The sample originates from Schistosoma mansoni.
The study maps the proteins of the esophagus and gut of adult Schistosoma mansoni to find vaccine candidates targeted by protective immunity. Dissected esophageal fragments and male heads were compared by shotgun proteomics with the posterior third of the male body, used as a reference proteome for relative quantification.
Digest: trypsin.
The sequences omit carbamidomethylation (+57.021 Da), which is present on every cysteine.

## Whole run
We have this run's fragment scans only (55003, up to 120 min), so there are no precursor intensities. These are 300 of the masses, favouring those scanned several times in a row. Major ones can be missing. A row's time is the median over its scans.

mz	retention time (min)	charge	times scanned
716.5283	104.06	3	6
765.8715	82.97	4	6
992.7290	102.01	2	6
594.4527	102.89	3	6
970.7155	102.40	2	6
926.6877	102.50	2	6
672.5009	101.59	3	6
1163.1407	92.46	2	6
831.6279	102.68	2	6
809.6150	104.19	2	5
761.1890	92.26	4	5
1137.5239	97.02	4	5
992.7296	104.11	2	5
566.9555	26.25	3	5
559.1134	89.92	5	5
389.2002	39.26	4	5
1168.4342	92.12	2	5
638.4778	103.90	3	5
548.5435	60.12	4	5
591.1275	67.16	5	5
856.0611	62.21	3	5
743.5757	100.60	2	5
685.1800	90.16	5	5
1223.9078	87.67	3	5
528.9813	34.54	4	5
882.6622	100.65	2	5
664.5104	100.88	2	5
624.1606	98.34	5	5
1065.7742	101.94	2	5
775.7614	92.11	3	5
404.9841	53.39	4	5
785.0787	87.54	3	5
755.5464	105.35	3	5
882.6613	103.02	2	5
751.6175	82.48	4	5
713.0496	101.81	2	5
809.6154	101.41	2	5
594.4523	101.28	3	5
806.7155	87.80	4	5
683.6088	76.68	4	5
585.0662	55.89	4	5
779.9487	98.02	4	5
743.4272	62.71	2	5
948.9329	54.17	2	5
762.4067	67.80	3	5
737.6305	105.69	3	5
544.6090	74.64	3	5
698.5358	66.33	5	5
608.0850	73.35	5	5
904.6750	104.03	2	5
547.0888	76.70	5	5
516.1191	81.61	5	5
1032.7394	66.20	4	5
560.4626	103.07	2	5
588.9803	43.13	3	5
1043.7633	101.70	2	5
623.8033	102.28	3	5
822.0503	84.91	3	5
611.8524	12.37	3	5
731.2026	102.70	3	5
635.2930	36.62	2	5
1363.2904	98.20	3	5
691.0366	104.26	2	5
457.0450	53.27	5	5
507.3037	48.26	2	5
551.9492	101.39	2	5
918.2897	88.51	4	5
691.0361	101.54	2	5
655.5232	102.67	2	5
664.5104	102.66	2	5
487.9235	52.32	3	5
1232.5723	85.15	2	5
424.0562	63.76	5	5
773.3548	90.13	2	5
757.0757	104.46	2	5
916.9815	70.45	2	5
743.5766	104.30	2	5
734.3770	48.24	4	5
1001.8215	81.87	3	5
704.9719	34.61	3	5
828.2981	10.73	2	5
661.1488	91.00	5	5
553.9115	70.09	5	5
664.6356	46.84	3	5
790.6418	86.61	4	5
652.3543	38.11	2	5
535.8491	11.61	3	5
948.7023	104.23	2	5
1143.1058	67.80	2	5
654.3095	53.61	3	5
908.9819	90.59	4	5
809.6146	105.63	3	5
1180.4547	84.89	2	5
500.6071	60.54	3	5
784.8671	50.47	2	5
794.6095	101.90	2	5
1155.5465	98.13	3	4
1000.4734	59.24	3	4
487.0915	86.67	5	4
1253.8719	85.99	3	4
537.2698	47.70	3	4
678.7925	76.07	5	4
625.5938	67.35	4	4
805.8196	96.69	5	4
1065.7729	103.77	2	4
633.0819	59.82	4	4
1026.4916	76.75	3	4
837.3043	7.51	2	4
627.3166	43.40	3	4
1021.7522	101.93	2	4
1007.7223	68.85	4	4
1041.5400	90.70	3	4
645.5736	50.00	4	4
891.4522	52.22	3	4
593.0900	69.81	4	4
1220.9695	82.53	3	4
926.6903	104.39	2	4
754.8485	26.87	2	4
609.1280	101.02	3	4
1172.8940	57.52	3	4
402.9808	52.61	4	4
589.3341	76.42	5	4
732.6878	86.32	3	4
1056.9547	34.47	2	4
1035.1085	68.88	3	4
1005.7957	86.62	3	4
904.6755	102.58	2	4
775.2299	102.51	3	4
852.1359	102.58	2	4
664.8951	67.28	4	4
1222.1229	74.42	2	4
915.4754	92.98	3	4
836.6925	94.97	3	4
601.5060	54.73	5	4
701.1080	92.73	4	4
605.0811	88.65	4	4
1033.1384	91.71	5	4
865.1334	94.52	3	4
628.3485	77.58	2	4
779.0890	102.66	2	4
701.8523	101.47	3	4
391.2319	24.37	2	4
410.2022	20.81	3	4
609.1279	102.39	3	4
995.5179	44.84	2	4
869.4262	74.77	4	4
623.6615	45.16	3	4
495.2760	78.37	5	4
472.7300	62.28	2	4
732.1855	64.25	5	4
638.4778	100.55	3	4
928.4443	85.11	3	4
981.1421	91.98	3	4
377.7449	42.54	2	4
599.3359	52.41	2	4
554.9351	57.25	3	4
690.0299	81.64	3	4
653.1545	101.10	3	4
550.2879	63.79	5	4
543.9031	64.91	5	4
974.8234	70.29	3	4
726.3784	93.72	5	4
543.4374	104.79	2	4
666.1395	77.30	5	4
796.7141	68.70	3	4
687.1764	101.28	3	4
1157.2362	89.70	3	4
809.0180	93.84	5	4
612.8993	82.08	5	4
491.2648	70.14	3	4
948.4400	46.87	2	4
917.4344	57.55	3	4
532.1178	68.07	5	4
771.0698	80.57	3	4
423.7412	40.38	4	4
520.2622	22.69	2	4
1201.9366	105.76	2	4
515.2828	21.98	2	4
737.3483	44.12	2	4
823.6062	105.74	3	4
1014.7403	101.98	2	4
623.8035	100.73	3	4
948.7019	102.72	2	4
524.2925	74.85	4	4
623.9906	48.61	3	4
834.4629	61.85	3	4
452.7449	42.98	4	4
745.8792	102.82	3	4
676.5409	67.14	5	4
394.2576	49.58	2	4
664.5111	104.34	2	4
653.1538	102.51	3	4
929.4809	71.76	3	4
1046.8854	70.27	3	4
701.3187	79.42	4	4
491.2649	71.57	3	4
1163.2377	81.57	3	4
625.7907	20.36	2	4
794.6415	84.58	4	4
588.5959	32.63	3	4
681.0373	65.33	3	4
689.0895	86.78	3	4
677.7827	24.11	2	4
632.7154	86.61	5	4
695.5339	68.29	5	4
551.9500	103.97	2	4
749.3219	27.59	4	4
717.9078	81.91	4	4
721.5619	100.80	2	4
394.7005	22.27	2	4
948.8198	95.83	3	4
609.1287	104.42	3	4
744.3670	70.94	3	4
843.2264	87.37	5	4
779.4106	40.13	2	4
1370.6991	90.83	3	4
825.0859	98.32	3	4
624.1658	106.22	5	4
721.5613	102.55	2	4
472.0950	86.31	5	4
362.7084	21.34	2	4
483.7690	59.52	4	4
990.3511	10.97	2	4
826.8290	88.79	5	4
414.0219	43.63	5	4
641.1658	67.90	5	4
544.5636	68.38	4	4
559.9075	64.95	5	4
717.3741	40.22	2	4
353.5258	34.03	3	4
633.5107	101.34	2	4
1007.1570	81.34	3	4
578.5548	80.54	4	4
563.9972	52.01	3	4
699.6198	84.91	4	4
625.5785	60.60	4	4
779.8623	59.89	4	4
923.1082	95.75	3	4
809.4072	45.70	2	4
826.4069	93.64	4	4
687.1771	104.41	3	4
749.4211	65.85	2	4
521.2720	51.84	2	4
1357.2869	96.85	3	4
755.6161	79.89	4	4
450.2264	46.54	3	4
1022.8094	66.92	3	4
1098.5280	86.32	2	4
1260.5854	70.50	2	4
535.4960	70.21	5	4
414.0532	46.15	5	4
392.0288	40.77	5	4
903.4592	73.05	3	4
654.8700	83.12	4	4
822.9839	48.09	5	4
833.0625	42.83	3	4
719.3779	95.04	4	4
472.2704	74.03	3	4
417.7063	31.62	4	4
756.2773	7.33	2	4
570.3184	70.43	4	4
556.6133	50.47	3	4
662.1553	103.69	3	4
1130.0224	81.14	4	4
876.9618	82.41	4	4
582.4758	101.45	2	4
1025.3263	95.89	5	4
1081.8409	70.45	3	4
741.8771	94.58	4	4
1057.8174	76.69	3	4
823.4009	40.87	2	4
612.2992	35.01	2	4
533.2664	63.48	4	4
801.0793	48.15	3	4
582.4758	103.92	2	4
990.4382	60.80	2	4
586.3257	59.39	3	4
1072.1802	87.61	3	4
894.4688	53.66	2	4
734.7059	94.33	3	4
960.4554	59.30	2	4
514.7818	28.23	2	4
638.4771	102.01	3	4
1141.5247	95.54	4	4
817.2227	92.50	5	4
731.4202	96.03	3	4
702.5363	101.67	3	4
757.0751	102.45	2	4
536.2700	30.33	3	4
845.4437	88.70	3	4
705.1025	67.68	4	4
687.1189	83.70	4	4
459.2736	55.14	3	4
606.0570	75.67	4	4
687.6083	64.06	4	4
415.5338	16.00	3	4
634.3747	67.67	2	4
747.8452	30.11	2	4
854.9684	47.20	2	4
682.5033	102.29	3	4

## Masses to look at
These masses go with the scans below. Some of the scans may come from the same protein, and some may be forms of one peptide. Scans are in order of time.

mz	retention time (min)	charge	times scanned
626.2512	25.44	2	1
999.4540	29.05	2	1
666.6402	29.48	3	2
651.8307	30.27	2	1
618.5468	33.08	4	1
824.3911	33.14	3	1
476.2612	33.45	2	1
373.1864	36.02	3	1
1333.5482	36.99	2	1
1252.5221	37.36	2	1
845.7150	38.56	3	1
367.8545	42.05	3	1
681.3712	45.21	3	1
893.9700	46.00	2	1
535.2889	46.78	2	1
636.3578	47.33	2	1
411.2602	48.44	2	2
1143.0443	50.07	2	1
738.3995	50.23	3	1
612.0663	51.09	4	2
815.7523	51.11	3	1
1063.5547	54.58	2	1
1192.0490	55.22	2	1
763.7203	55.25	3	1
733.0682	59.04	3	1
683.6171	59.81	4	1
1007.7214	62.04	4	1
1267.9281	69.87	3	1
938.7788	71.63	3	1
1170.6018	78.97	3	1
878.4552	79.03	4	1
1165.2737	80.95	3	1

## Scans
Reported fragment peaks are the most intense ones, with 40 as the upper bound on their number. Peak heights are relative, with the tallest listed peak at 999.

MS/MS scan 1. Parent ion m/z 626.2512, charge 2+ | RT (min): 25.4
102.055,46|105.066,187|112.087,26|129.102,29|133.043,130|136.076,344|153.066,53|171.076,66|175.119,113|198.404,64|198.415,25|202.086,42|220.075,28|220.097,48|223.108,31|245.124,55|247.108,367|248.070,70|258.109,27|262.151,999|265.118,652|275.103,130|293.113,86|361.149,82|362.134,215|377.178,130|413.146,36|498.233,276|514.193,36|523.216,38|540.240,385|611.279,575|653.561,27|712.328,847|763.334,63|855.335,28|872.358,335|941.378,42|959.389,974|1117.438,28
ID: EYSCTAYDSR (secure, 99%)
From: Basement membrane-specific heparan sulfate proteoglycan core protein (A0A5K4F322)
Fragment matches: {"102.055": "a_1", "112.087": "R-17 immonium", "133.043": "C(cam) immonium", "136.076": "Y immonium", "175.119": "y_1", "220.075": "internal-SC-28", "245.124": "y_2-17", "248.070": "internal-SC", "262.151": "y_2", "265.118": "a_2", "275.103": "b_2-18", "293.113": "b_2", "362.134": "b_3-18", "377.178": "y_3", "523.216": "y_4-17", "540.240": "y_4", "611.279": "y_5", "712.328": "y_6", "855.335": "y_7-17", "872.358": "y_7", "941.378": "y_8-18", "959.389": "y_8"}

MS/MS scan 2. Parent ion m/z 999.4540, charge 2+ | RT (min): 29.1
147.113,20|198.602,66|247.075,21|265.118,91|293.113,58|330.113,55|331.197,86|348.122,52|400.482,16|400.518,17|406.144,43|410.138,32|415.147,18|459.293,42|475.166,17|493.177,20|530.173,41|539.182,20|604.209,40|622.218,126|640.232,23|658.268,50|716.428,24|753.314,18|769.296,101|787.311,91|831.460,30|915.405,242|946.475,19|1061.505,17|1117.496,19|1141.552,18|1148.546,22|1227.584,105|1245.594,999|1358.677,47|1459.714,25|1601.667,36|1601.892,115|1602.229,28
ID: EYMDTIPSDDDKEKPSK (secure, 99%)
From: Basement membrane-specific heparan sulfate proteoglycan core protein (A0A5K4F322)
Fragment matches: {"147.113": "y_1", "247.075": "internal-MD", "265.118": "a_2", "293.113": "b_2", "330.113": "internal-MDT-18", "331.197": "y_3", "348.122": "internal-MDT", "406.144": "b_3-18", "410.138": "internal-YMD", "415.147": "internal-PSDD", "459.293": "y_4", "530.173": "internal-PSDDD", "539.182": "b_4", "622.218": "b_5-18", "640.232": "b_5", "658.268": "internal-PSDDDK", "716.428": "y_6", "753.314": "b_6", "831.460": "y_7", "946.475": "y_8", "1061.505": "y_9", "1148.546": "y_10", "1227.584": "y_11-18", "1245.594": "y_11", "1358.677": "y_12", "1459.714": "y_13"}

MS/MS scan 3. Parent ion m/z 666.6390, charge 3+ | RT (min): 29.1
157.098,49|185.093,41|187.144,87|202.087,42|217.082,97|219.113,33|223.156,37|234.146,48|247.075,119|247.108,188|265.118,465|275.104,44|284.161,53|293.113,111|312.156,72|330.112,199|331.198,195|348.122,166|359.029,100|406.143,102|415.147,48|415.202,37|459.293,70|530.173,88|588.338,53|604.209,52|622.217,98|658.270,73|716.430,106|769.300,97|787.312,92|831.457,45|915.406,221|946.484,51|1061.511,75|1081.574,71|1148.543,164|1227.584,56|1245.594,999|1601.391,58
The same neutral mass as scan 2, at another charge and at about the same time. Recurring here: scan 2's y_3, y_4, y_6, y_7, y_8, y_9, y_10 and y_11.
ID: EYMDTIPSDDDKEKPSK (secure, 99%)
From: Basement membrane-specific heparan sulfate proteoglycan core protein (A0A5K4F322)
Fragment matches: {"157.098": "y_3-18(2+)", "185.093": "internal-PS", "217.082": "internal-DT", "234.146": "y_2", "247.075": "internal-MD", "265.118": "a_2", "275.104": "b_2-18", "293.113": "b_2", "330.112": "internal-MDT-18", "331.198": "y_3", "348.122": "internal-MDT", "406.143": "b_3-18", "415.147": "internal-PSDD", "459.293": "y_4", "530.173": "internal-PSDDD", "588.338": "y_5", "622.217": "b_5-18", "658.270": "internal-PSDDDK", "716.430": "y_6", "831.457": "y_7", "946.484": "y_8", "1061.511": "y_9", "1148.543": "y_10", "1227.584": "y_11-18", "1245.594": "y_11"}

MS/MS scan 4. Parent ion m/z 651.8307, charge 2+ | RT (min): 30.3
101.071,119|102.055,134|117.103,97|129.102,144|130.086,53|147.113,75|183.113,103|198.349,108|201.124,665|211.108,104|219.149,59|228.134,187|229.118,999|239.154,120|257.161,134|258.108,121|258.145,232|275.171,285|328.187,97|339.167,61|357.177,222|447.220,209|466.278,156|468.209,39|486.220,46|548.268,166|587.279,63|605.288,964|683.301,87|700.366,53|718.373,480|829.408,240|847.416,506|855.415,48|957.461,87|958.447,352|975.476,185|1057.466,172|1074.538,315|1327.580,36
ID: VEVQEIGTGDQK (secure, 99%)
From: Basement membrane-specific heparan sulfate proteoglycan core protein (A0A5K4F322)
Fragment matches: {"101.071": "Q immonium", "102.055": "E immonium", "129.102": "y_1-18", "130.086": "y_1-17", "147.113": "y_1", "201.124": "a_2", "211.108": "b_2-18", "228.134": "internal-VQ", "229.118": "b_2", "257.161": "y_2-18", "258.108": "internal-QE", "258.145": "y_2-17", "275.171": "y_2", "328.187": "b_3", "339.167": "internal-EVQ-18", "357.177": "internal-EVQ", "447.220": "y_4", "486.220": "internal-EVQE", "548.268": "y_5", "587.279": "y_6-18", "605.288": "y_6", "700.366": "y_7-18", "718.373": "y_7", "829.408": "y_8-18", "847.416": "y_8", "957.461": "y_9-18", "958.447": "y_9-17", "975.476": "y_9", "1074.538": "y_10"}

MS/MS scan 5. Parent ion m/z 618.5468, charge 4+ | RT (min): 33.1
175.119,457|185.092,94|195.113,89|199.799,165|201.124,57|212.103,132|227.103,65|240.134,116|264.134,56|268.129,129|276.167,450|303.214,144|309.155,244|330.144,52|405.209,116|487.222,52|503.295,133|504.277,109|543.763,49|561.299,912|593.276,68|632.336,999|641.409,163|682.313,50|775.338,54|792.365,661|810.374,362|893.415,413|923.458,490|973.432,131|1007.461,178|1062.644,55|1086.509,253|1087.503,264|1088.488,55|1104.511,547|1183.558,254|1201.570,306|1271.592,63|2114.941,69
ID: HKETGEQIYPSPPNTCAGVETR (secure, 99%)
From: Basement membrane-specific heparan sulfate proteoglycan core protein (A0A5K4F322)
Fragment matches: {"175.119": "y_1", "185.092": "internal-PS", "195.113": "internal-PP", "212.103": "internal-PN", "276.167": "y_2", "309.155": "internal-PPN", "405.209": "y_3", "504.277": "y_4", "543.763": "b_9(2+)", "561.299": "y_5", "632.336": "y_6", "682.313": "b_6", "775.338": "y_7-17", "792.365": "y_7", "810.374": "b_7", "893.415": "y_8", "923.458": "b_8", "1007.461": "y_9", "1104.511": "y_10", "1201.570": "y_11"}

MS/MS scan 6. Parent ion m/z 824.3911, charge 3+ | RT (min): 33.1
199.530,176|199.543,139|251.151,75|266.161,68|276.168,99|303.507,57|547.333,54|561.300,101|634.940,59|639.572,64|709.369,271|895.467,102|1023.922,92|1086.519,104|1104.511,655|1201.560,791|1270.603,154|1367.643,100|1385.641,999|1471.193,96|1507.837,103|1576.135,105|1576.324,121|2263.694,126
The same neutral mass as scan 5, in a different charge state and at about the same time. Recurring here: that scan's y_2, y_5, y_10 and y_11.
ID: HKETGEQIYPSPPNTCAGVETR (probable, 90%)
From: Basement membrane-specific heparan sulfate proteoglycan core protein (A0A5K4F322)
Fragment matches: {"266.161": "b_2", "276.168": "y_2", "561.300": "y_5", "1086.519": "b_9", "1104.511": "y_10", "1201.560": "y_11", "1270.603": "b_11", "1367.643": "b_12", "1385.641": "y_13"}

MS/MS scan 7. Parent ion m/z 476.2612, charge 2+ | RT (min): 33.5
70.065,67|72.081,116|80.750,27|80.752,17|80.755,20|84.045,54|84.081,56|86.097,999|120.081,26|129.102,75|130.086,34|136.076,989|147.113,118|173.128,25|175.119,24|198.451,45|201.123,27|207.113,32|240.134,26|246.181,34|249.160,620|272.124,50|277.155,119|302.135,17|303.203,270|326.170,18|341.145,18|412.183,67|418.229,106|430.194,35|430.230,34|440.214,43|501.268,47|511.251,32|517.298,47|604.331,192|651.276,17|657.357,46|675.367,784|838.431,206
ID: LYASVDGVK (secure, 99%)
From: Basement membrane-specific heparan sulfate proteoglycan core protein (A0A5K4F322)
Fragment matches: {"72.081": "V immonium", "84.081": "K-17 immonium", "86.097": "L/I immonium", "129.102": "y_1-18", "130.086": "y_1-17", "136.076": "Y immonium", "147.113": "y_1", "246.181": "y_2", "249.160": "a_2", "272.124": "internal-VDG", "277.155": "b_2", "302.135": "internal-SVD", "303.203": "y_3", "418.229": "y_4", "517.298": "y_5", "604.331": "y_6", "657.357": "y_7-18", "675.367": "y_7", "838.431": "y_8"}

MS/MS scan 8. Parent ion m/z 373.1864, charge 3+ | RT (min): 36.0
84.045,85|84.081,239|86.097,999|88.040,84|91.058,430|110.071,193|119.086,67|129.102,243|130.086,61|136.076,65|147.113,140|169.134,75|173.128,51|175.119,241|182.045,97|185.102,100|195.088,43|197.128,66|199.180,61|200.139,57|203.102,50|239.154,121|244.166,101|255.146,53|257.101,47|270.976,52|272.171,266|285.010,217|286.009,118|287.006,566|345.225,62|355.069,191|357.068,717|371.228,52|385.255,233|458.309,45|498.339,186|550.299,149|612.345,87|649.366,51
ID: DM[Oxidation]YGHILPR (secure, 98%)
From: Basement membrane-specific heparan sulfate proteoglycan core protein (A0A5K4F322)
Fragment matches: {"86.097": "L/I immonium", "88.040": "a_1", "110.071": "H immonium", "136.076": "Y immonium", "175.119": "y_1", "255.146": "y_2-17", "272.171": "y_2", "385.255": "y_3", "498.339": "y_4"}

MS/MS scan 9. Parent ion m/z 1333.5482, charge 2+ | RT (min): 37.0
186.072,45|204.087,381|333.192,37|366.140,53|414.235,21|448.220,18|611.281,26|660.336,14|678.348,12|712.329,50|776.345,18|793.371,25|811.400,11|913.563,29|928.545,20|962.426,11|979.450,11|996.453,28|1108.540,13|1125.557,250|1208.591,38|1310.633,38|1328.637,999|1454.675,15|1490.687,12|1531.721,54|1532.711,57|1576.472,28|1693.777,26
ID: LSN[Glycan:HexNAc2Hex7]VTYDWK (probable, 90%)
From: Basement membrane-specific heparan sulfate proteoglycan core protein (A0A5K4F322)
Fragment matches: {"204.087": "ox HexNAc", "333.192": "y_2", "366.140": "ox HexHexNAc", "414.235": "b_4", "448.220": "y_3", "611.281": "y_4", "660.336": "b_6-18", "678.348": "b_6", "712.329": "y_5", "776.345": "b_7-17", "793.371": "b_7", "811.400": "y_6", "962.426": "b_8-17", "979.450": "b_8", "1125.557": "Y0", "1328.637": "Y1", "1531.721": "Y2", "1693.777": "Y3"}

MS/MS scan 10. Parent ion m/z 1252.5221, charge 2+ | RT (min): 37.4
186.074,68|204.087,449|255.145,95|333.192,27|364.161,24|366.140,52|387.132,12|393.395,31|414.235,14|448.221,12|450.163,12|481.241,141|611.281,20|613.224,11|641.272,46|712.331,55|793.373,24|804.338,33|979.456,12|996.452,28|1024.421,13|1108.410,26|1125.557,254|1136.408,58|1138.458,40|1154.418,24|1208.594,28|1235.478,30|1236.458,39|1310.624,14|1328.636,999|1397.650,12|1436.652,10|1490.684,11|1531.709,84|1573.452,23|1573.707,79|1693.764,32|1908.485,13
ID: LSN[Glycan:HexNAc2Hex6]VTYDWK (probable, 90%)
From: Basement membrane-specific heparan sulfate proteoglycan core protein (A0A5K4F322)
Fragment matches: {"186.074": "ox HexNAc-H2O", "204.087": "ox HexNAc", "333.192": "y_2", "366.140": "ox HexHexNAc", "414.235": "b_4", "448.221": "y_3", "611.281": "y_4", "712.331": "y_5", "793.373": "b_7", "979.456": "b_8", "1125.557": "Y0", "1328.636": "Y1", "1531.709": "Y2", "1693.764": "Y3"}

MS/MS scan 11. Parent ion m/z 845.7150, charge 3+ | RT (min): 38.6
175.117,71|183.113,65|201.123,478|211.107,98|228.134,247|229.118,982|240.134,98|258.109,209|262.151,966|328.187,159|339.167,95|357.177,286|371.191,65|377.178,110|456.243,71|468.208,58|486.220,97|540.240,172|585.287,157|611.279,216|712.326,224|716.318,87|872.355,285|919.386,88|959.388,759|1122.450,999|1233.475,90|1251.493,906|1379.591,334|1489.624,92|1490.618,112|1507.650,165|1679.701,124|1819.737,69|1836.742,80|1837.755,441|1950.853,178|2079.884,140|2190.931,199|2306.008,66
Relative to scan 4, this peptide measures about 1232.48 Da heavier. Recurring here: scan 4's b_2 and b_3. Moved by the same mass: scan 4's y_1 to 1379.591 (y_11 here), y_2 to 1507.650 (y_12 here), y_4 to 1679.701 (y_14 here), y_6 to 1837.755 (y_16 here), y_7 to 1950.853 (y_17 here).
ID: VEVQEIGTGDQKEYSCTAYDSR (secure, 99%)
From: Basement membrane-specific heparan sulfate proteoglycan core protein (A0A5K4F322)
Fragment matches: {"175.117": "y_1", "201.123": "a_2", "211.107": "b_2-18", "228.134": "internal-VQ", "229.118": "b_2", "258.109": "internal-QE", "262.151": "y_2", "328.187": "b_3", "339.167": "internal-EVQ-18", "357.177": "internal-EVQ", "371.191": "internal-QEI", "377.178": "y_3", "456.243": "b_4", "486.220": "internal-EVQE", "540.240": "y_4", "585.287": "b_5", "611.279": "y_5", "712.326": "y_6", "872.355": "y_7", "919.386": "y_16(2+)", "959.388": "y_8", "1122.450": "y_9", "1233.475": "y_10-18", "1251.493": "y_10", "1379.591": "y_11", "1489.624": "y_12-18", "1490.618": "y_12-17", "1507.650": "y_12", "1679.701": "y_14", "1837.755": "y_16", "1950.853": "y_17", "2079.884": "y_18", "2190.931": "y_19-17"}

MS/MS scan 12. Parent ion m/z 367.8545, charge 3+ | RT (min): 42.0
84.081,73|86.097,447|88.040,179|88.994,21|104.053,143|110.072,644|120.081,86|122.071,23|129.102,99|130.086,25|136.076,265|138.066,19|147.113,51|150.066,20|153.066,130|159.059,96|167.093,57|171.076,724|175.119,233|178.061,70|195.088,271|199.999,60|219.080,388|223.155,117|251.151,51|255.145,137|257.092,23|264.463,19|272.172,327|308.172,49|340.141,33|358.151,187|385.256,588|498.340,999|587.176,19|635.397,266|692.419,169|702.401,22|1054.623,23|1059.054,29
Relative to scan 8, the neutral mass is about 16.00 Da lighter. The peaks in common include that scan's y_1, y_2, y_3 and y_4.
ID: DMYGHILPR (secure, 99%)
From: Basement membrane-specific heparan sulfate proteoglycan core protein (A0A5K4F322)
Fragment matches: {"86.097": "L/I immonium", "88.040": "a_1", "104.053": "M immonium", "110.072": "H immonium", "136.076": "Y immonium", "167.093": "internal-GH-28", "175.119": "y_1", "195.088": "internal-GH", "219.080": "a_2", "223.155": "internal-HI-28", "251.151": "internal-HI", "255.145": "y_2-17", "272.172": "y_2", "308.172": "internal-GHI", "358.151": "internal-YGH", "385.256": "y_3", "498.340": "y_4", "635.397": "y_5", "692.419": "y_6"}

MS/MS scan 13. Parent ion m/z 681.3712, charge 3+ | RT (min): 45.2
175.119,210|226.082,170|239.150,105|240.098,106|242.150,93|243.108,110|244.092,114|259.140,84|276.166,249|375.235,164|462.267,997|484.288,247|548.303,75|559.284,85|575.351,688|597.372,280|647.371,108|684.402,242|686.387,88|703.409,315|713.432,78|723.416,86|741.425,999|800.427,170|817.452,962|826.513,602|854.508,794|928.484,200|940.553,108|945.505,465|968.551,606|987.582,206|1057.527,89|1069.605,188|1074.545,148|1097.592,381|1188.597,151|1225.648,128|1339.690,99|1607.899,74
ID: VRVEISGLNEQNQISVTR (secure, 99%)
From: Basement membrane-specific heparan sulfate proteoglycan core protein (A0A5K4F322)
Fragment matches: {"175.119": "y_1", "226.082": "internal-NE-18", "239.150": "b_2-17", "242.150": "internal-QI", "243.108": "internal-QN", "244.092": "internal-NE", "259.140": "y_2-17", "276.166": "y_2", "375.235": "y_3", "462.267": "y_4", "484.288": "b_4", "575.351": "y_5", "597.372": "b_5", "684.402": "b_6", "686.387": "y_6-17", "703.409": "y_6", "713.432": "a_7", "723.416": "b_7-18", "741.425": "b_7", "800.427": "y_7-17", "817.452": "y_7", "826.513": "a_8", "854.508": "b_8", "928.484": "y_8-17", "940.553": "a_9", "945.505": "y_8", "968.551": "b_9", "1057.527": "y_9-17", "1069.605": "a_10", "1074.545": "y_9", "1097.592": "b_10", "1188.597": "y_10", "1225.648": "b_11", "1339.690": "b_12"}

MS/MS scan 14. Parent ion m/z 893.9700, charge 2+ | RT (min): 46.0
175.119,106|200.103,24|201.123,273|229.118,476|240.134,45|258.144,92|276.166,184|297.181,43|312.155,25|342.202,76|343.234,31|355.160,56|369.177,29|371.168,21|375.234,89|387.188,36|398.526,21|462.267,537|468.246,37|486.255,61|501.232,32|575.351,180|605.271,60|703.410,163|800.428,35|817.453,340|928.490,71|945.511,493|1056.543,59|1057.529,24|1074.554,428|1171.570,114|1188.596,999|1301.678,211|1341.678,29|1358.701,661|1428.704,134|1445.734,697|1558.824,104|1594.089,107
Compared with scan 13, this peptide measures about 255.17 Da lighter. Recurring here: that scan's y_3, y_4, y_5, y_6, y_7, y_8, y_9 and y_10. Shifted by that mass: scan 13's b_4 to 229.118 (b_2 here), b_5 to 342.202 (b_3 here), b_7 to 486.255 (b_5 here).
ID: VEISGLNEQNQISVTR (secure, 99%)
From: Basement membrane-specific heparan sulfate proteoglycan core protein (A0A5K4F322)
Fragment matches: {"175.119": "y_1", "201.123": "a_2", "229.118": "b_2", "240.134": "internal-ISG-18", "258.144": "internal-ISG", "276.166": "y_2", "342.202": "b_3", "371.168": "internal-QNQ", "375.234": "y_3", "387.188": "internal-EISG", "462.267": "y_4", "468.246": "b_5-18", "486.255": "b_5", "575.351": "y_5", "703.410": "y_6", "800.428": "y_7-17", "817.453": "y_7", "928.490": "y_8-17", "945.511": "y_8", "1056.543": "y_9-18", "1057.529": "y_9-17", "1074.554": "y_9", "1171.570": "y_10-17", "1188.596": "y_10", "1301.678": "y_11", "1341.678": "y_12-17", "1358.701": "y_12", "1428.704": "y_13-17", "1445.734": "y_13", "1558.824": "y_14"}

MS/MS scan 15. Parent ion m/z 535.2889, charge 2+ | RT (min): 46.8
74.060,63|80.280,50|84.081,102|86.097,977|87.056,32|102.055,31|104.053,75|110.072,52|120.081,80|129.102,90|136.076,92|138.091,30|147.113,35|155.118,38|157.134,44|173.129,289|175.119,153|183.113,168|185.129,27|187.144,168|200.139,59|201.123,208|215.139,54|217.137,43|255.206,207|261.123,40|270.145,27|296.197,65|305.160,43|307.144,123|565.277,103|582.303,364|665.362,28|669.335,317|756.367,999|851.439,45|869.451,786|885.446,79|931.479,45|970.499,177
ID: VTLSSPYFR (secure, 99%)
From: Basement membrane-specific heparan sulfate proteoglycan core protein (A0A5K4F322)
Fragment matches: {"74.060": "T immonium", "86.097": "L/I immonium", "120.081": "F immonium", "136.076": "Y immonium", "173.129": "a_2", "175.119": "y_1", "183.113": "b_2-18", "187.144": "internal-TL-28", "201.123": "b_2", "215.139": "internal-TL", "261.123": "internal-PY", "296.197": "b_3-18", "305.160": "y_2-17", "565.277": "y_4-17", "582.303": "y_4", "669.335": "y_5", "756.367": "y_6", "851.439": "y_7-18", "869.451": "y_7", "970.499": "y_8"}

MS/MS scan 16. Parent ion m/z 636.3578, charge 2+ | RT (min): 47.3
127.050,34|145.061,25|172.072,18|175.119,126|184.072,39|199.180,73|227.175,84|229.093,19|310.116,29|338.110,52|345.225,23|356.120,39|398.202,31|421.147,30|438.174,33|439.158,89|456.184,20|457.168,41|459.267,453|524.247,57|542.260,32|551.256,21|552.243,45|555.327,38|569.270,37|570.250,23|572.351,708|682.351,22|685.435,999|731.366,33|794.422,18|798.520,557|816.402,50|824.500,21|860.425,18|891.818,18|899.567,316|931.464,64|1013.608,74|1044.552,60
ID: GSGGNTLIIGNLR (secure, 99%)
From: Basement membrane-specific heparan sulfate proteoglycan core protein (A0A5K4F322)
Fragment matches: {"127.050": "b_2-18", "145.061": "b_2", "172.072": "internal-GN", "175.119": "y_1", "184.072": "b_3-18", "199.180": "internal-LI-28", "227.175": "internal-LI", "229.093": "internal-GGN", "356.120": "b_5-17", "456.184": "b_6-18", "457.168": "b_6-17", "459.267": "y_4", "555.327": "y_5-17", "569.270": "b_7-18", "570.250": "b_7-17", "572.351": "y_5", "682.351": "b_8-18", "685.435": "y_6", "798.520": "y_7", "899.567": "y_8", "1013.608": "y_9"}

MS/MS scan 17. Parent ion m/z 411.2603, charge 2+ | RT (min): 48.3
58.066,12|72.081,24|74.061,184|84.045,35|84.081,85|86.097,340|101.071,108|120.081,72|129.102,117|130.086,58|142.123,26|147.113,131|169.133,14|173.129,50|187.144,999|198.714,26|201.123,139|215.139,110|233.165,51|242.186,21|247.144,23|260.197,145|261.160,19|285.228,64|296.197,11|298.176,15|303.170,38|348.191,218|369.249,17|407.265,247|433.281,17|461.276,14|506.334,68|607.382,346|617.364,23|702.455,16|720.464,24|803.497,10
ID: TLTVFLK (secure, 99%)
From: Basement membrane-specific heparan sulfate proteoglycan core protein (A0A5K4F322)
Fragment matches: {"72.081": "V immonium", "74.061": "a_1", "84.081": "K-17 immonium", "86.097": "L/I immonium", "120.081": "F immonium", "129.102": "y_1-18", "130.086": "y_1-17", "147.113": "y_1", "173.129": "internal-TV-28", "187.144": "a_2", "201.123": "internal-TV", "215.139": "b_2", "233.165": "internal-FL-28", "242.186": "y_2-18", "247.144": "internal-VF", "260.197": "y_2", "261.160": "internal-FL", "298.176": "b_3-18", "348.191": "internal-TVF", "407.265": "y_3", "461.276": "internal-LTVF", "506.334": "y_4", "607.382": "y_5", "702.455": "y_6-18", "720.464": "y_6"}

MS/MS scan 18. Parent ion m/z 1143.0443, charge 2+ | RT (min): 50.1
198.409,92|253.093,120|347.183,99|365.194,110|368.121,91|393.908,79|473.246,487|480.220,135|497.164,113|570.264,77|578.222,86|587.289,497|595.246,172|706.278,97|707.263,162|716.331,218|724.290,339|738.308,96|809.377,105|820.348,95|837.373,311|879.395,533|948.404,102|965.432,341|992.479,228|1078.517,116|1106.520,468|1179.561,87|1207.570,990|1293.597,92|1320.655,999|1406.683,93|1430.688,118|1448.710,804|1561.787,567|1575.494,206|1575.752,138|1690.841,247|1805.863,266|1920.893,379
ID: LNHDDELQLTNLYENPNSR (secure, 99%)
From: Basement membrane-specific heparan sulfate proteoglycan core protein (A0A5K4F322)
Fragment matches: {"253.093": "internal-HD", "347.183": "b_3-18", "365.194": "b_3", "368.121": "internal-HDD", "473.246": "y_4", "480.220": "b_4", "497.164": "internal-HDDE", "570.264": "y_5-17", "578.222": "b_5-17", "587.289": "y_5", "595.246": "b_5", "706.278": "b_6-18", "707.263": "b_6-17", "716.331": "y_6", "724.290": "b_6", "809.377": "a_7", "820.348": "b_7-17", "837.373": "b_7", "879.395": "y_7", "948.404": "b_8-17", "965.432": "b_8", "992.479": "y_8", "1078.517": "b_9", "1106.520": "y_9", "1179.561": "b_10", "1207.570": "y_10", "1293.597": "b_11", "1320.655": "y_11", "1406.683": "b_12", "1448.710": "y_12", "1561.787": "y_13", "1690.841": "y_14", "1805.863": "y_15", "1920.893": "y_16"}

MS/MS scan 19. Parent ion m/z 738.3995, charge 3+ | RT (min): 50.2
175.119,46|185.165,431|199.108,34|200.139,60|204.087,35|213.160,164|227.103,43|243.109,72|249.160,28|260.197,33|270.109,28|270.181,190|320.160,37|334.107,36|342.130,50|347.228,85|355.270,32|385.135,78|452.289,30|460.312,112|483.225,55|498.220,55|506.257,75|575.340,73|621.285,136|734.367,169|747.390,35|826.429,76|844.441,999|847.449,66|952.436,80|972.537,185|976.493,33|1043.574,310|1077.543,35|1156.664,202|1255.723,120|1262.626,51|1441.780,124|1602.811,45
ID: IVGLNQM[Oxidation]GEVIAKPGDDISLK (secure, 99%)
From: Basement membrane-specific heparan sulfate proteoglycan core protein (A0A5K4F322)
Fragment matches: {"185.165": "a_2", "200.139": "internal-AK", "213.160": "b_2", "243.109": "internal-NQ", "260.197": "y_2", "270.109": "internal-PGD", "270.181": "b_3", "334.107": "internal-M[Oxidation]GE", "347.228": "y_3", "385.135": "internal-PGDD", "460.312": "y_4", "498.220": "internal-PGDDI", "575.340": "y_5", "747.390": "y_7", "826.429": "y_8-18", "844.441": "y_8", "972.537": "y_9", "1043.574": "y_10", "1156.664": "y_11", "1255.723": "y_12", "1441.780": "y_14"}

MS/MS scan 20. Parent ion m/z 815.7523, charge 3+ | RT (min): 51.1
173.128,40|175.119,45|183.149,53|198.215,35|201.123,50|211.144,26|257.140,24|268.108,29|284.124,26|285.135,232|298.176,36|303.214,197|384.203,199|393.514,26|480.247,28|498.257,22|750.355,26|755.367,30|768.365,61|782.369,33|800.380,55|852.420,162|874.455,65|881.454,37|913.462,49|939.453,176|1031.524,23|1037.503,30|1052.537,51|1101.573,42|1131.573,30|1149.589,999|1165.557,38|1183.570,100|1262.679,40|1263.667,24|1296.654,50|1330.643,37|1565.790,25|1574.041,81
ID: FHVPGETISSQIPISPSYSDKR (secure, 99%)
From: Basement membrane-specific heparan sulfate proteoglycan core protein (A0A5K4F322)
Fragment matches: {"173.128": "internal-IS-28", "175.119": "y_1", "183.149": "internal-IP-28", "201.123": "internal-IS", "211.144": "internal-IP", "257.140": "a_2", "284.124": "internal-PGE", "285.135": "b_2", "298.176": "internal-PIS", "303.214": "y_2", "384.203": "b_3", "498.257": "internal-PGETI", "750.355": "b_7-18", "755.367": "y_6", "768.365": "b_7", "852.420": "y_7", "881.454": "b_8", "939.453": "y_8", "1031.524": "y_19(2+)", "1037.503": "b_10-18", "1052.537": "y_9", "1131.573": "y_10-18", "1149.589": "y_10", "1165.557": "b_11-18", "1183.570": "b_11", "1262.679": "y_11", "1296.654": "b_12"}

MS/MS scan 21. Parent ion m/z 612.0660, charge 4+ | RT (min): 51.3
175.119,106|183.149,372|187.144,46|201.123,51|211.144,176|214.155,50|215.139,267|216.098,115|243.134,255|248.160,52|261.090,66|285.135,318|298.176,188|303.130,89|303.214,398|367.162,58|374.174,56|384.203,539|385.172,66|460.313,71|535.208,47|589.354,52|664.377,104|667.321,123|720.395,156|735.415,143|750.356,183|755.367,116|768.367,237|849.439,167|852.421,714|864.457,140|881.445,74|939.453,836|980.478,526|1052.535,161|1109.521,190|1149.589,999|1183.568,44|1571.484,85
Same neutral mass as scan 20, in a different charge state and at about the same time. Shared peaks include that scan's b_11, y_1, y_2, y_6, y_7, y_8, y_9 and y_10.
ID: FHVPGETISSQIPISPSYSDKR (secure, 99%)
From: Basement membrane-specific heparan sulfate proteoglycan core protein (A0A5K4F322)
Fragment matches: {"175.119": "y_1", "183.149": "internal-IP-28", "187.144": "internal-TI-28", "201.123": "internal-IS", "211.144": "internal-IP", "215.139": "internal-TI", "216.098": "internal-SQ", "285.135": "b_2", "298.176": "internal-PIS", "303.130": "internal-SSQ", "303.214": "y_2", "384.203": "b_3", "385.172": "internal-PGET", "667.321": "b_6", "750.356": "b_7-18", "755.367": "y_6", "768.367": "b_7", "852.421": "y_7", "881.445": "b_8", "939.453": "y_8", "1052.535": "y_9", "1149.589": "y_10", "1183.568": "b_11"}

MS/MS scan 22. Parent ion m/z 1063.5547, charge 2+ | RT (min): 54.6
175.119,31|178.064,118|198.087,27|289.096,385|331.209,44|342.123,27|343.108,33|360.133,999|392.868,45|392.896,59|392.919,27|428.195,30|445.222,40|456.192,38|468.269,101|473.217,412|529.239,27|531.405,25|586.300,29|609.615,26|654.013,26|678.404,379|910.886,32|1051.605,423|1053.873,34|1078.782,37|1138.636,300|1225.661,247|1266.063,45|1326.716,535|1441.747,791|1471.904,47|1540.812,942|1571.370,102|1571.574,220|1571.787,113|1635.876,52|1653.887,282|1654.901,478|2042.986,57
ID: CQAIIVDTSSPLYPIHGVR (secure, 99%)
From: Basement membrane-specific heparan sulfate proteoglycan core protein (A0A5K4F322)
Fragment matches: {"175.119": "y_1", "289.096": "b_2", "331.209": "y_3", "342.123": "b_3-18", "343.108": "b_3-17", "360.133": "b_3", "445.222": "a_4", "456.192": "b_4-17", "468.269": "y_4", "473.217": "b_4", "586.300": "b_5", "678.404": "y_6", "1051.605": "y_9", "1138.636": "y_10", "1225.661": "y_11", "1326.716": "y_12", "1441.747": "y_13", "1540.812": "y_14", "1635.876": "y_15-18", "1653.887": "y_15", "1654.901": "y_15+i"}

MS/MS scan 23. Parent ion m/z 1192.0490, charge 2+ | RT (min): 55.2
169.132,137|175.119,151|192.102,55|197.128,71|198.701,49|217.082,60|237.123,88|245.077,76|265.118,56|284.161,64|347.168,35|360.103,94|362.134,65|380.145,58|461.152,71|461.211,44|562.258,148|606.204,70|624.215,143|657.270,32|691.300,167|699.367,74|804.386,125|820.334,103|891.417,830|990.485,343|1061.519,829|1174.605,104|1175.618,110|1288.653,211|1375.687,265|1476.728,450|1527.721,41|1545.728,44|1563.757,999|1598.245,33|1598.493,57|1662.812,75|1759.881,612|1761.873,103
ID: YTDEDPVSTSNIAVSLETNGDR (secure, 99%)
From: Basement membrane-specific heparan sulfate proteoglycan core protein (A0A5K4F322)
Fragment matches: {"169.132": "internal-PV-28", "175.119": "y_1", "197.128": "internal-PV", "217.082": "internal-TD", "237.123": "a_2", "245.077": "internal-DE", "265.118": "b_2", "284.161": "internal-PVS", "347.168": "y_3", "360.103": "internal-DED", "362.134": "b_3-18", "380.145": "b_3", "461.152": "internal-TDED", "461.211": "y_4", "562.258": "y_5", "606.204": "b_5-18", "624.215": "b_5", "691.300": "y_6", "804.386": "y_7", "820.334": "b_7", "891.417": "y_8", "990.485": "y_9", "1061.519": "y_10", "1174.605": "y_11", "1175.618": "y_11+i", "1288.653": "y_12", "1375.687": "y_13", "1476.728": "y_14", "1563.757": "y_15", "1759.881": "y_17"}

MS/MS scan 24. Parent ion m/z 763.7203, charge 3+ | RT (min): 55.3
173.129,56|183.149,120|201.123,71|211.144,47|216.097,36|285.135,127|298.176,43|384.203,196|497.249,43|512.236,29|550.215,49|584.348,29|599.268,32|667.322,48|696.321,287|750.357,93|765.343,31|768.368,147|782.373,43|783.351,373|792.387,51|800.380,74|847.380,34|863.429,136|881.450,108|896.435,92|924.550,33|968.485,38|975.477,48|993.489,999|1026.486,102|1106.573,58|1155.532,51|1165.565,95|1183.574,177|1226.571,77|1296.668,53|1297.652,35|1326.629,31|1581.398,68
Relative to scan 21, the neutral mass is about 156.10 Da lighter. Recurring here: that scan's b_2, b_3, b_6, b_7, b_8 and b_11. Shifted by that mass: that scan's y_6 to 599.268 (y_5 here), y_7 to 696.321 (y_6 here), y_8 to 783.351 (y_7 here), y_9 to 896.435 (y_8 here), y_10 to 993.489 (y_9 here).
ID: FHVPGETISSQIPISPSYSDK (secure, 99%)
From: Basement membrane-specific heparan sulfate proteoglycan core protein (A0A5K4F322)
Fragment matches: {"173.129": "internal-IS-28", "183.149": "internal-IP-28", "201.123": "internal-IS", "211.144": "internal-IP", "216.097": "internal-SQ", "285.135": "b_2", "298.176": "internal-PIS", "384.203": "b_3", "497.249": "y_9(2+)", "512.236": "y_4", "550.215": "internal-PSYSD", "599.268": "y_5", "667.322": "b_6", "696.321": "y_6", "750.357": "b_7-18", "765.343": "y_7-18", "768.368": "b_7", "783.351": "y_7", "881.450": "b_8", "896.435": "y_8", "968.485": "b_9", "975.477": "y_9-18", "993.489": "y_9", "1106.573": "y_10", "1165.565": "b_11-18", "1183.574": "b_11", "1296.668": "b_12"}

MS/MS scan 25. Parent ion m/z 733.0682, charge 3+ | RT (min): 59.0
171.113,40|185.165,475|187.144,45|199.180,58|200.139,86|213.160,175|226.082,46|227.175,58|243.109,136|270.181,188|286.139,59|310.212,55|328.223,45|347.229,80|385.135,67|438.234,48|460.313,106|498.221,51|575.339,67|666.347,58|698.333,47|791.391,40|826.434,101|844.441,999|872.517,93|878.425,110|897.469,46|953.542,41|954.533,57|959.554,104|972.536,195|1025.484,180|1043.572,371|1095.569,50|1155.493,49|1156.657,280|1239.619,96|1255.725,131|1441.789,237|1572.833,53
Compared with scan 19, the neutral mass is about 15.99 Da lighter. Shared peaks include that scan's y_4, y_5, y_8, y_9, y_10, y_11, y_12 and y_14.
ID: IVGLNQMGEVIAKPGDDISLK (secure, 99%)
From: Basement membrane-specific heparan sulfate proteoglycan core protein (A0A5K4F322)
Fragment matches: {"171.113": "internal-GL", "185.165": "a_2", "200.139": "internal-AK", "213.160": "b_2", "243.109": "internal-NQ", "270.181": "b_3", "286.139": "internal-GEV", "347.229": "y_3", "385.135": "internal-PGDD", "460.313": "y_4", "498.221": "internal-PGDDI", "575.339": "y_5", "826.434": "y_8-18", "844.441": "y_8", "954.533": "y_9-18", "972.536": "y_9", "1043.572": "y_10", "1156.657": "y_11", "1255.725": "y_12", "1441.789": "y_14", "1572.833": "y_15"}

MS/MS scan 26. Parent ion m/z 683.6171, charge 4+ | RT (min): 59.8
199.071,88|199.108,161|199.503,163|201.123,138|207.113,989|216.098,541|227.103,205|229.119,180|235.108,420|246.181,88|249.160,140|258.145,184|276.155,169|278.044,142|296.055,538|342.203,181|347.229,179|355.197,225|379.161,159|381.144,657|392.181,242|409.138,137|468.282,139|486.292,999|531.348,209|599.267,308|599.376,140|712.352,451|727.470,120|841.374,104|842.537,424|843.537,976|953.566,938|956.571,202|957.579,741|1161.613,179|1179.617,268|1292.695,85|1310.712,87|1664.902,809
ID: YASQYIDLLPEKEDLPEKLPIEK (probable, 90%)
From: Basement membrane-specific heparan sulfate proteoglycan core protein (A0A5K4F322)
Fragment matches: {"207.113": "a_2", "235.108": "b_2", "258.145": "y_2-18", "276.155": "y_2", "342.203": "internal-IDL", "355.197": "internal-PEK", "379.161": "internal-SQY", "392.181": "internal-YID", "468.282": "y_4-18", "486.292": "y_4", "599.267": "internal-PEKED", "599.376": "y_5", "712.352": "internal-PEKEDL", "727.470": "y_6", "841.374": "b_7", "953.566": "y_8", "1310.712": "y_11", "1664.902": "y_14"}

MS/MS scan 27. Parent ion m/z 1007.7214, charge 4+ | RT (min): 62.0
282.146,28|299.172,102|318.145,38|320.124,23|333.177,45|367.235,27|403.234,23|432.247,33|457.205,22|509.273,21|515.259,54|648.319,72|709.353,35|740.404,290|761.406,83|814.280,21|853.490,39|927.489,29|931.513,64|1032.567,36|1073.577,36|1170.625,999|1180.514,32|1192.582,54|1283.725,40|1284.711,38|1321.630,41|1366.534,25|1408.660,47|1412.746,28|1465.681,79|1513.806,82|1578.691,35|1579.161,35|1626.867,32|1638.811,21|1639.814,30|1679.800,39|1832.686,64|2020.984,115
ID: YSSEYFEIGEHGSGCEPSGSQIITEIPGYIPKPNER (probable, 90%)
From: Basement membrane-specific heparan sulfate proteoglycan core protein (A0A5K4F322)
Fragment matches: {"318.145": "internal-PGY", "320.124": "b_3-18", "457.205": "internal-PSGSQ", "515.259": "y_4", "740.404": "y_6", "853.490": "y_7", "1073.577": "y_9", "1170.625": "y_10", "1283.725": "y_11", "1412.746": "y_12", "1513.806": "y_13", "1579.161": "b_29-18(2+)", "1626.867": "y_14", "1832.686": "b_16"}

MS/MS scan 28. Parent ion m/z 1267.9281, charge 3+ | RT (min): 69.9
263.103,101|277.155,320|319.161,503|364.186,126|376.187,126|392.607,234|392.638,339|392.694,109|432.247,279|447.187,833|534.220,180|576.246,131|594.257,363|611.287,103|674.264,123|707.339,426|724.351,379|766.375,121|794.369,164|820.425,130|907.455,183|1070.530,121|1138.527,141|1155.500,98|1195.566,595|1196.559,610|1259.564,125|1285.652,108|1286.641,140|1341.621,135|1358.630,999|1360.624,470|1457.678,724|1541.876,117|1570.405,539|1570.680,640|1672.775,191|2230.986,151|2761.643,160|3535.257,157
ID: IYSPSFDFIITGETPTGSTDDVVYGGNKDYEIDGK with an M+1 precursor (probable, 90%)
From: Basement membrane-specific heparan sulfate proteoglycan core protein (A0A5K4F322)
Fragment matches: {"263.103": "internal-FD", "277.155": "b_2", "319.161": "y_3", "364.186": "b_3", "376.187": "internal-DFI", "432.247": "y_4", "447.187": "internal-PSFD", "594.257": "internal-PSFDF", "707.339": "y_6-17", "724.351": "y_6", "1070.530": "b_9", "1138.527": "y_10", "1195.566": "y_11", "1196.559": "y_11+i", "1341.621": "y_12-17", "1358.630": "y_12", "1457.678": "y_13"}

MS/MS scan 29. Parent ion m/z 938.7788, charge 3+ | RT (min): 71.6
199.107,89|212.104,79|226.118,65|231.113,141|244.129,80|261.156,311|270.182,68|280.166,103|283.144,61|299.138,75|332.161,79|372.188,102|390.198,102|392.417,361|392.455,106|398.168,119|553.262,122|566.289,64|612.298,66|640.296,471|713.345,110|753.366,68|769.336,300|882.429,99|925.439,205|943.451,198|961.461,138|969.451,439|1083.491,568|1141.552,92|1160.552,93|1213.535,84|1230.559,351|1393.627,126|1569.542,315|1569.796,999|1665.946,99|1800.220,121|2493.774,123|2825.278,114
ID: FTTPNGETIPTVYYFNSIESYENK (probable, 90%)
From: Basement membrane-specific heparan sulfate proteoglycan core protein (A0A5K4F322)
Fragment matches: {"199.107": "internal-TP", "212.104": "internal-PN", "231.113": "b_2-18", "244.129": "y_2-17", "261.156": "y_2", "332.161": "b_3-18", "372.188": "y_3-18", "390.198": "y_3", "398.168": "internal-PNGE", "553.262": "y_4", "612.298": "internal-PNGETI", "640.296": "y_5", "769.336": "y_6", "882.429": "y_7", "943.451": "b_9-18", "961.461": "b_9", "969.451": "y_8", "1083.491": "y_9", "1141.552": "b_11-18", "1213.535": "y_10-17", "1230.559": "y_10", "1393.627": "y_11"}

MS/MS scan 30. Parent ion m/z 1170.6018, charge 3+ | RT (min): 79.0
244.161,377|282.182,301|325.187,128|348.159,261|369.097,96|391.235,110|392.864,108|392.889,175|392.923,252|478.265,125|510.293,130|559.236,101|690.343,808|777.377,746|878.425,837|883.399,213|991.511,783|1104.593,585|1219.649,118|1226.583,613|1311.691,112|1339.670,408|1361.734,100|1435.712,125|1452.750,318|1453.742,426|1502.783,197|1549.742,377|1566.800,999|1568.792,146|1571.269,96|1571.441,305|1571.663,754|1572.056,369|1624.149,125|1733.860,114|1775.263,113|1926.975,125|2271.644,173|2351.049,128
ID: M[Oxidation]SIYESRPFVIINPLAIDSNELLTSPDSFPK (secure, 99%)
From: Basement membrane-specific heparan sulfate proteoglycan core protein (A0A5K4F322)
Fragment matches: {"282.182": "internal-PLA", "325.187": "internal-INP", "348.159": "b_3", "391.235": "y_3", "478.265": "y_4", "510.293": "internal-PLAID", "690.343": "y_6", "777.377": "y_7", "878.425": "y_8", "883.399": "b_7", "991.511": "y_9", "1104.593": "y_10", "1226.583": "b_10", "1339.670": "b_11", "1435.712": "b_12-17", "1452.750": "b_12", "1453.742": "b_12+i", "1549.742": "y_14", "1566.800": "b_13", "1733.860": "y_16", "1926.975": "y_18-17"}

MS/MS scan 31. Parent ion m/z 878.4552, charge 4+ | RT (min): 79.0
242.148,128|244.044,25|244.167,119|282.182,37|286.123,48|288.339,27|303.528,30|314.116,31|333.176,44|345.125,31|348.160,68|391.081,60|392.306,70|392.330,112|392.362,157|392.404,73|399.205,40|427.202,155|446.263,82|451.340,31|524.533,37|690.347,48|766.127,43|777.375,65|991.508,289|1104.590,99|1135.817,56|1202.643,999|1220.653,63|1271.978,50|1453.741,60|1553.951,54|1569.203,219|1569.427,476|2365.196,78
ID: M[Oxidation]SIYESRPFVIINPLAIDSNELLTSPDSFPK with an M+1 precursor (uncertain, 55%) or anything else (uncertain, 45%)
From: Basement membrane-specific heparan sulfate proteoglycan core protein (A0A5K4F322), if the peptide is right
Fragment matches: {"244.167": "y_2", "348.160": "b_3", "690.347": "y_6", "777.375": "y_7", "991.508": "y_9", "1104.590": "y_10"}

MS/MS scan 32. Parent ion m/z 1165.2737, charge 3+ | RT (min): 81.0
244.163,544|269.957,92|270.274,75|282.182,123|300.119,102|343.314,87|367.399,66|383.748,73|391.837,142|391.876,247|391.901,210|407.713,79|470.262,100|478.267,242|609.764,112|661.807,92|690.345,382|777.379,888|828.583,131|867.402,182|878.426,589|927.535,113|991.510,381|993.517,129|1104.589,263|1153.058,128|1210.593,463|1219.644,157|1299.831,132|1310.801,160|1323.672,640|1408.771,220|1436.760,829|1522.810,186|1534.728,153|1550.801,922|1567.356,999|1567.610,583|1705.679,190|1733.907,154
Compared with scan 30, the neutral mass is about 15.98 Da lighter. The peaks in common include scan 30's y_4, y_6, y_7, y_8, y_9 and y_10. Moved by the same mass: that scan's b_7 to 867.402, b_10 to 1210.593, b_11 to 1323.672, b_12 to 1436.760, b_13 to 1550.801.
ID: MSIYESRPFVIINPLAIDSNELLTSPDSFPK (probable, 90%)
From: Basement membrane-specific heparan sulfate proteoglycan core protein (A0A5K4F322)
Fragment matches: {"244.163": "y_2", "282.182": "internal-PLA", "300.119": "internal-SPD", "470.262": "internal-NELL", "478.267": "y_4", "690.345": "y_6", "777.379": "y_7", "867.402": "b_7", "878.426": "y_8", "991.510": "y_9", "1104.589": "y_10", "1210.593": "b_10", "1323.672": "b_11", "1408.771": "a_12", "1436.760": "b_12", "1522.810": "a_13", "1550.801": "b_13"}

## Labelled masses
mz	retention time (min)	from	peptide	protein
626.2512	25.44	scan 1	EYSCTAYDSR	Basement membrane-specific heparan sulfate proteoglycan core protein (A0A5K4F322)
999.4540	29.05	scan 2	EYMDTIPSDDDKEKPSK	Basement membrane-specific heparan sulfate proteoglycan core protein (A0A5K4F322)
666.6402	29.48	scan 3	EYMDTIPSDDDKEKPSK	Basement membrane-specific heparan sulfate proteoglycan core protein (A0A5K4F322)
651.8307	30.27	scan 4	VEVQEIGTGDQK	Basement membrane-specific heparan sulfate proteoglycan core protein (A0A5K4F322)
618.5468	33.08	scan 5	HKETGEQIYPSPPNTCAGVETR	Basement membrane-specific heparan sulfate proteoglycan core protein (A0A5K4F322)
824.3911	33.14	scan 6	HKETGEQIYPSPPNTCAGVETR	Basement membrane-specific heparan sulfate proteoglycan core protein (A0A5K4F322)
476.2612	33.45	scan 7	LYASVDGVK	Basement membrane-specific heparan sulfate proteoglycan core protein (A0A5K4F322)
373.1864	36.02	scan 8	DM[Oxidation]YGHILPR	Basement membrane-specific heparan sulfate proteoglycan core protein (A0A5K4F322)
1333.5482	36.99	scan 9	LSN[Glycan:HexNAc2Hex7]VTYDWK	Basement membrane-specific heparan sulfate proteoglycan core protein (A0A5K4F322)
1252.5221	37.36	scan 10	LSN[Glycan:HexNAc2Hex6]VTYDWK	Basement membrane-specific heparan sulfate proteoglycan core protein (A0A5K4F322)
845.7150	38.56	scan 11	VEVQEIGTGDQKEYSCTAYDSR	Basement membrane-specific heparan sulfate proteoglycan core protein (A0A5K4F322)
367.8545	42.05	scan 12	DMYGHILPR	Basement membrane-specific heparan sulfate proteoglycan core protein (A0A5K4F322)
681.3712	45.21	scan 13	VRVEISGLNEQNQISVTR	Basement membrane-specific heparan sulfate proteoglycan core protein (A0A5K4F322)
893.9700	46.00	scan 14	VEISGLNEQNQISVTR	Basement membrane-specific heparan sulfate proteoglycan core protein (A0A5K4F322)
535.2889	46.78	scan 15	VTLSSPYFR	Basement membrane-specific heparan sulfate proteoglycan core protein (A0A5K4F322)
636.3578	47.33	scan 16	GSGGNTLIIGNLR	Basement membrane-specific heparan sulfate proteoglycan core protein (A0A5K4F322)
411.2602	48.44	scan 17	TLTVFLK	Basement membrane-specific heparan sulfate proteoglycan core protein (A0A5K4F322)
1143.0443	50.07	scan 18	LNHDDELQLTNLYENPNSR	Basement membrane-specific heparan sulfate proteoglycan core protein (A0A5K4F322)
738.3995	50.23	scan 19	IVGLNQM[Oxidation]GEVIAKPGDDISLK	Basement membrane-specific heparan sulfate proteoglycan core protein (A0A5K4F322)
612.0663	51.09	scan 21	FHVPGETISSQIPISPSYSDKR	Basement membrane-specific heparan sulfate proteoglycan core protein (A0A5K4F322)
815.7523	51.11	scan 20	FHVPGETISSQIPISPSYSDKR	Basement membrane-specific heparan sulfate proteoglycan core protein (A0A5K4F322)
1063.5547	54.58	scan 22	CQAIIVDTSSPLYPIHGVR	Basement membrane-specific heparan sulfate proteoglycan core protein (A0A5K4F322)
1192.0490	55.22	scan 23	YTDEDPVSTSNIAVSLETNGDR	Basement membrane-specific heparan sulfate proteoglycan core protein (A0A5K4F322)
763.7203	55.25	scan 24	FHVPGETISSQIPISPSYSDK	Basement membrane-specific heparan sulfate proteoglycan core protein (A0A5K4F322)
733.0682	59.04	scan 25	IVGLNQMGEVIAKPGDDISLK	Basement membrane-specific heparan sulfate proteoglycan core protein (A0A5K4F322)
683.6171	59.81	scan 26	YASQYIDLLPEKEDLPEKLPIEK	Basement membrane-specific heparan sulfate proteoglycan core protein (A0A5K4F322)
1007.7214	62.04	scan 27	YSSEYFEIGEHGSGCEPSGSQIITEIPGYIPKPNER	Basement membrane-specific heparan sulfate proteoglycan core protein (A0A5K4F322)
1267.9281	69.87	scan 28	IYSPSFDFIITGETPTGSTDDVVYGGNKDYEIDGK with an M+1 precursor	Basement membrane-specific heparan sulfate proteoglycan core protein (A0A5K4F322)
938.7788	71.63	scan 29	FTTPNGETIPTVYYFNSIESYENK	Basement membrane-specific heparan sulfate proteoglycan core protein (A0A5K4F322)
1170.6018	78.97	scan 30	M[Oxidation]SIYESRPFVIINPLAIDSNELLTSPDSFPK	Basement membrane-specific heparan sulfate proteoglycan core protein (A0A5K4F322)
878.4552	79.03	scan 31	M[Oxidation]SIYESRPFVIINPLAIDSNELLTSPDSFPK with an M+1 precursor (uncertain)	Basement membrane-specific heparan sulfate proteoglycan core protein (A0A5K4F322), if the peptide is right
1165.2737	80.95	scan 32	MSIYESRPFVIINPLAIDSNELLTSPDSFPK	Basement membrane-specific heparan sulfate proteoglycan core protein (A0A5K4F322)

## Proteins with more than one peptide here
- Scans 1, 2, 3, 4, 5, 6, 7, 8, 9, 10, 11, 12, 13, 14, 15, 16, 17, 18, 19, 20, 21, 22, 23, 24, 25, 26, 27, 28, 29, 30 and 32: 24 peptides of Basement membrane-specific heparan sulfate proteoglycan core protein (A0A5K4F322). These scans cover residues 3492-3513, 3518-3550, 3582-3629, 3633-3641, 3699-3711, 3745-3779, 3803-3831, 3893-3915, 3961-3969, 4012-4047, 4054-4074, 4114-4132, 4143-4191, 4200-4218 and 4225-4246 of its 6807 residues. Scan 31 may belong here too.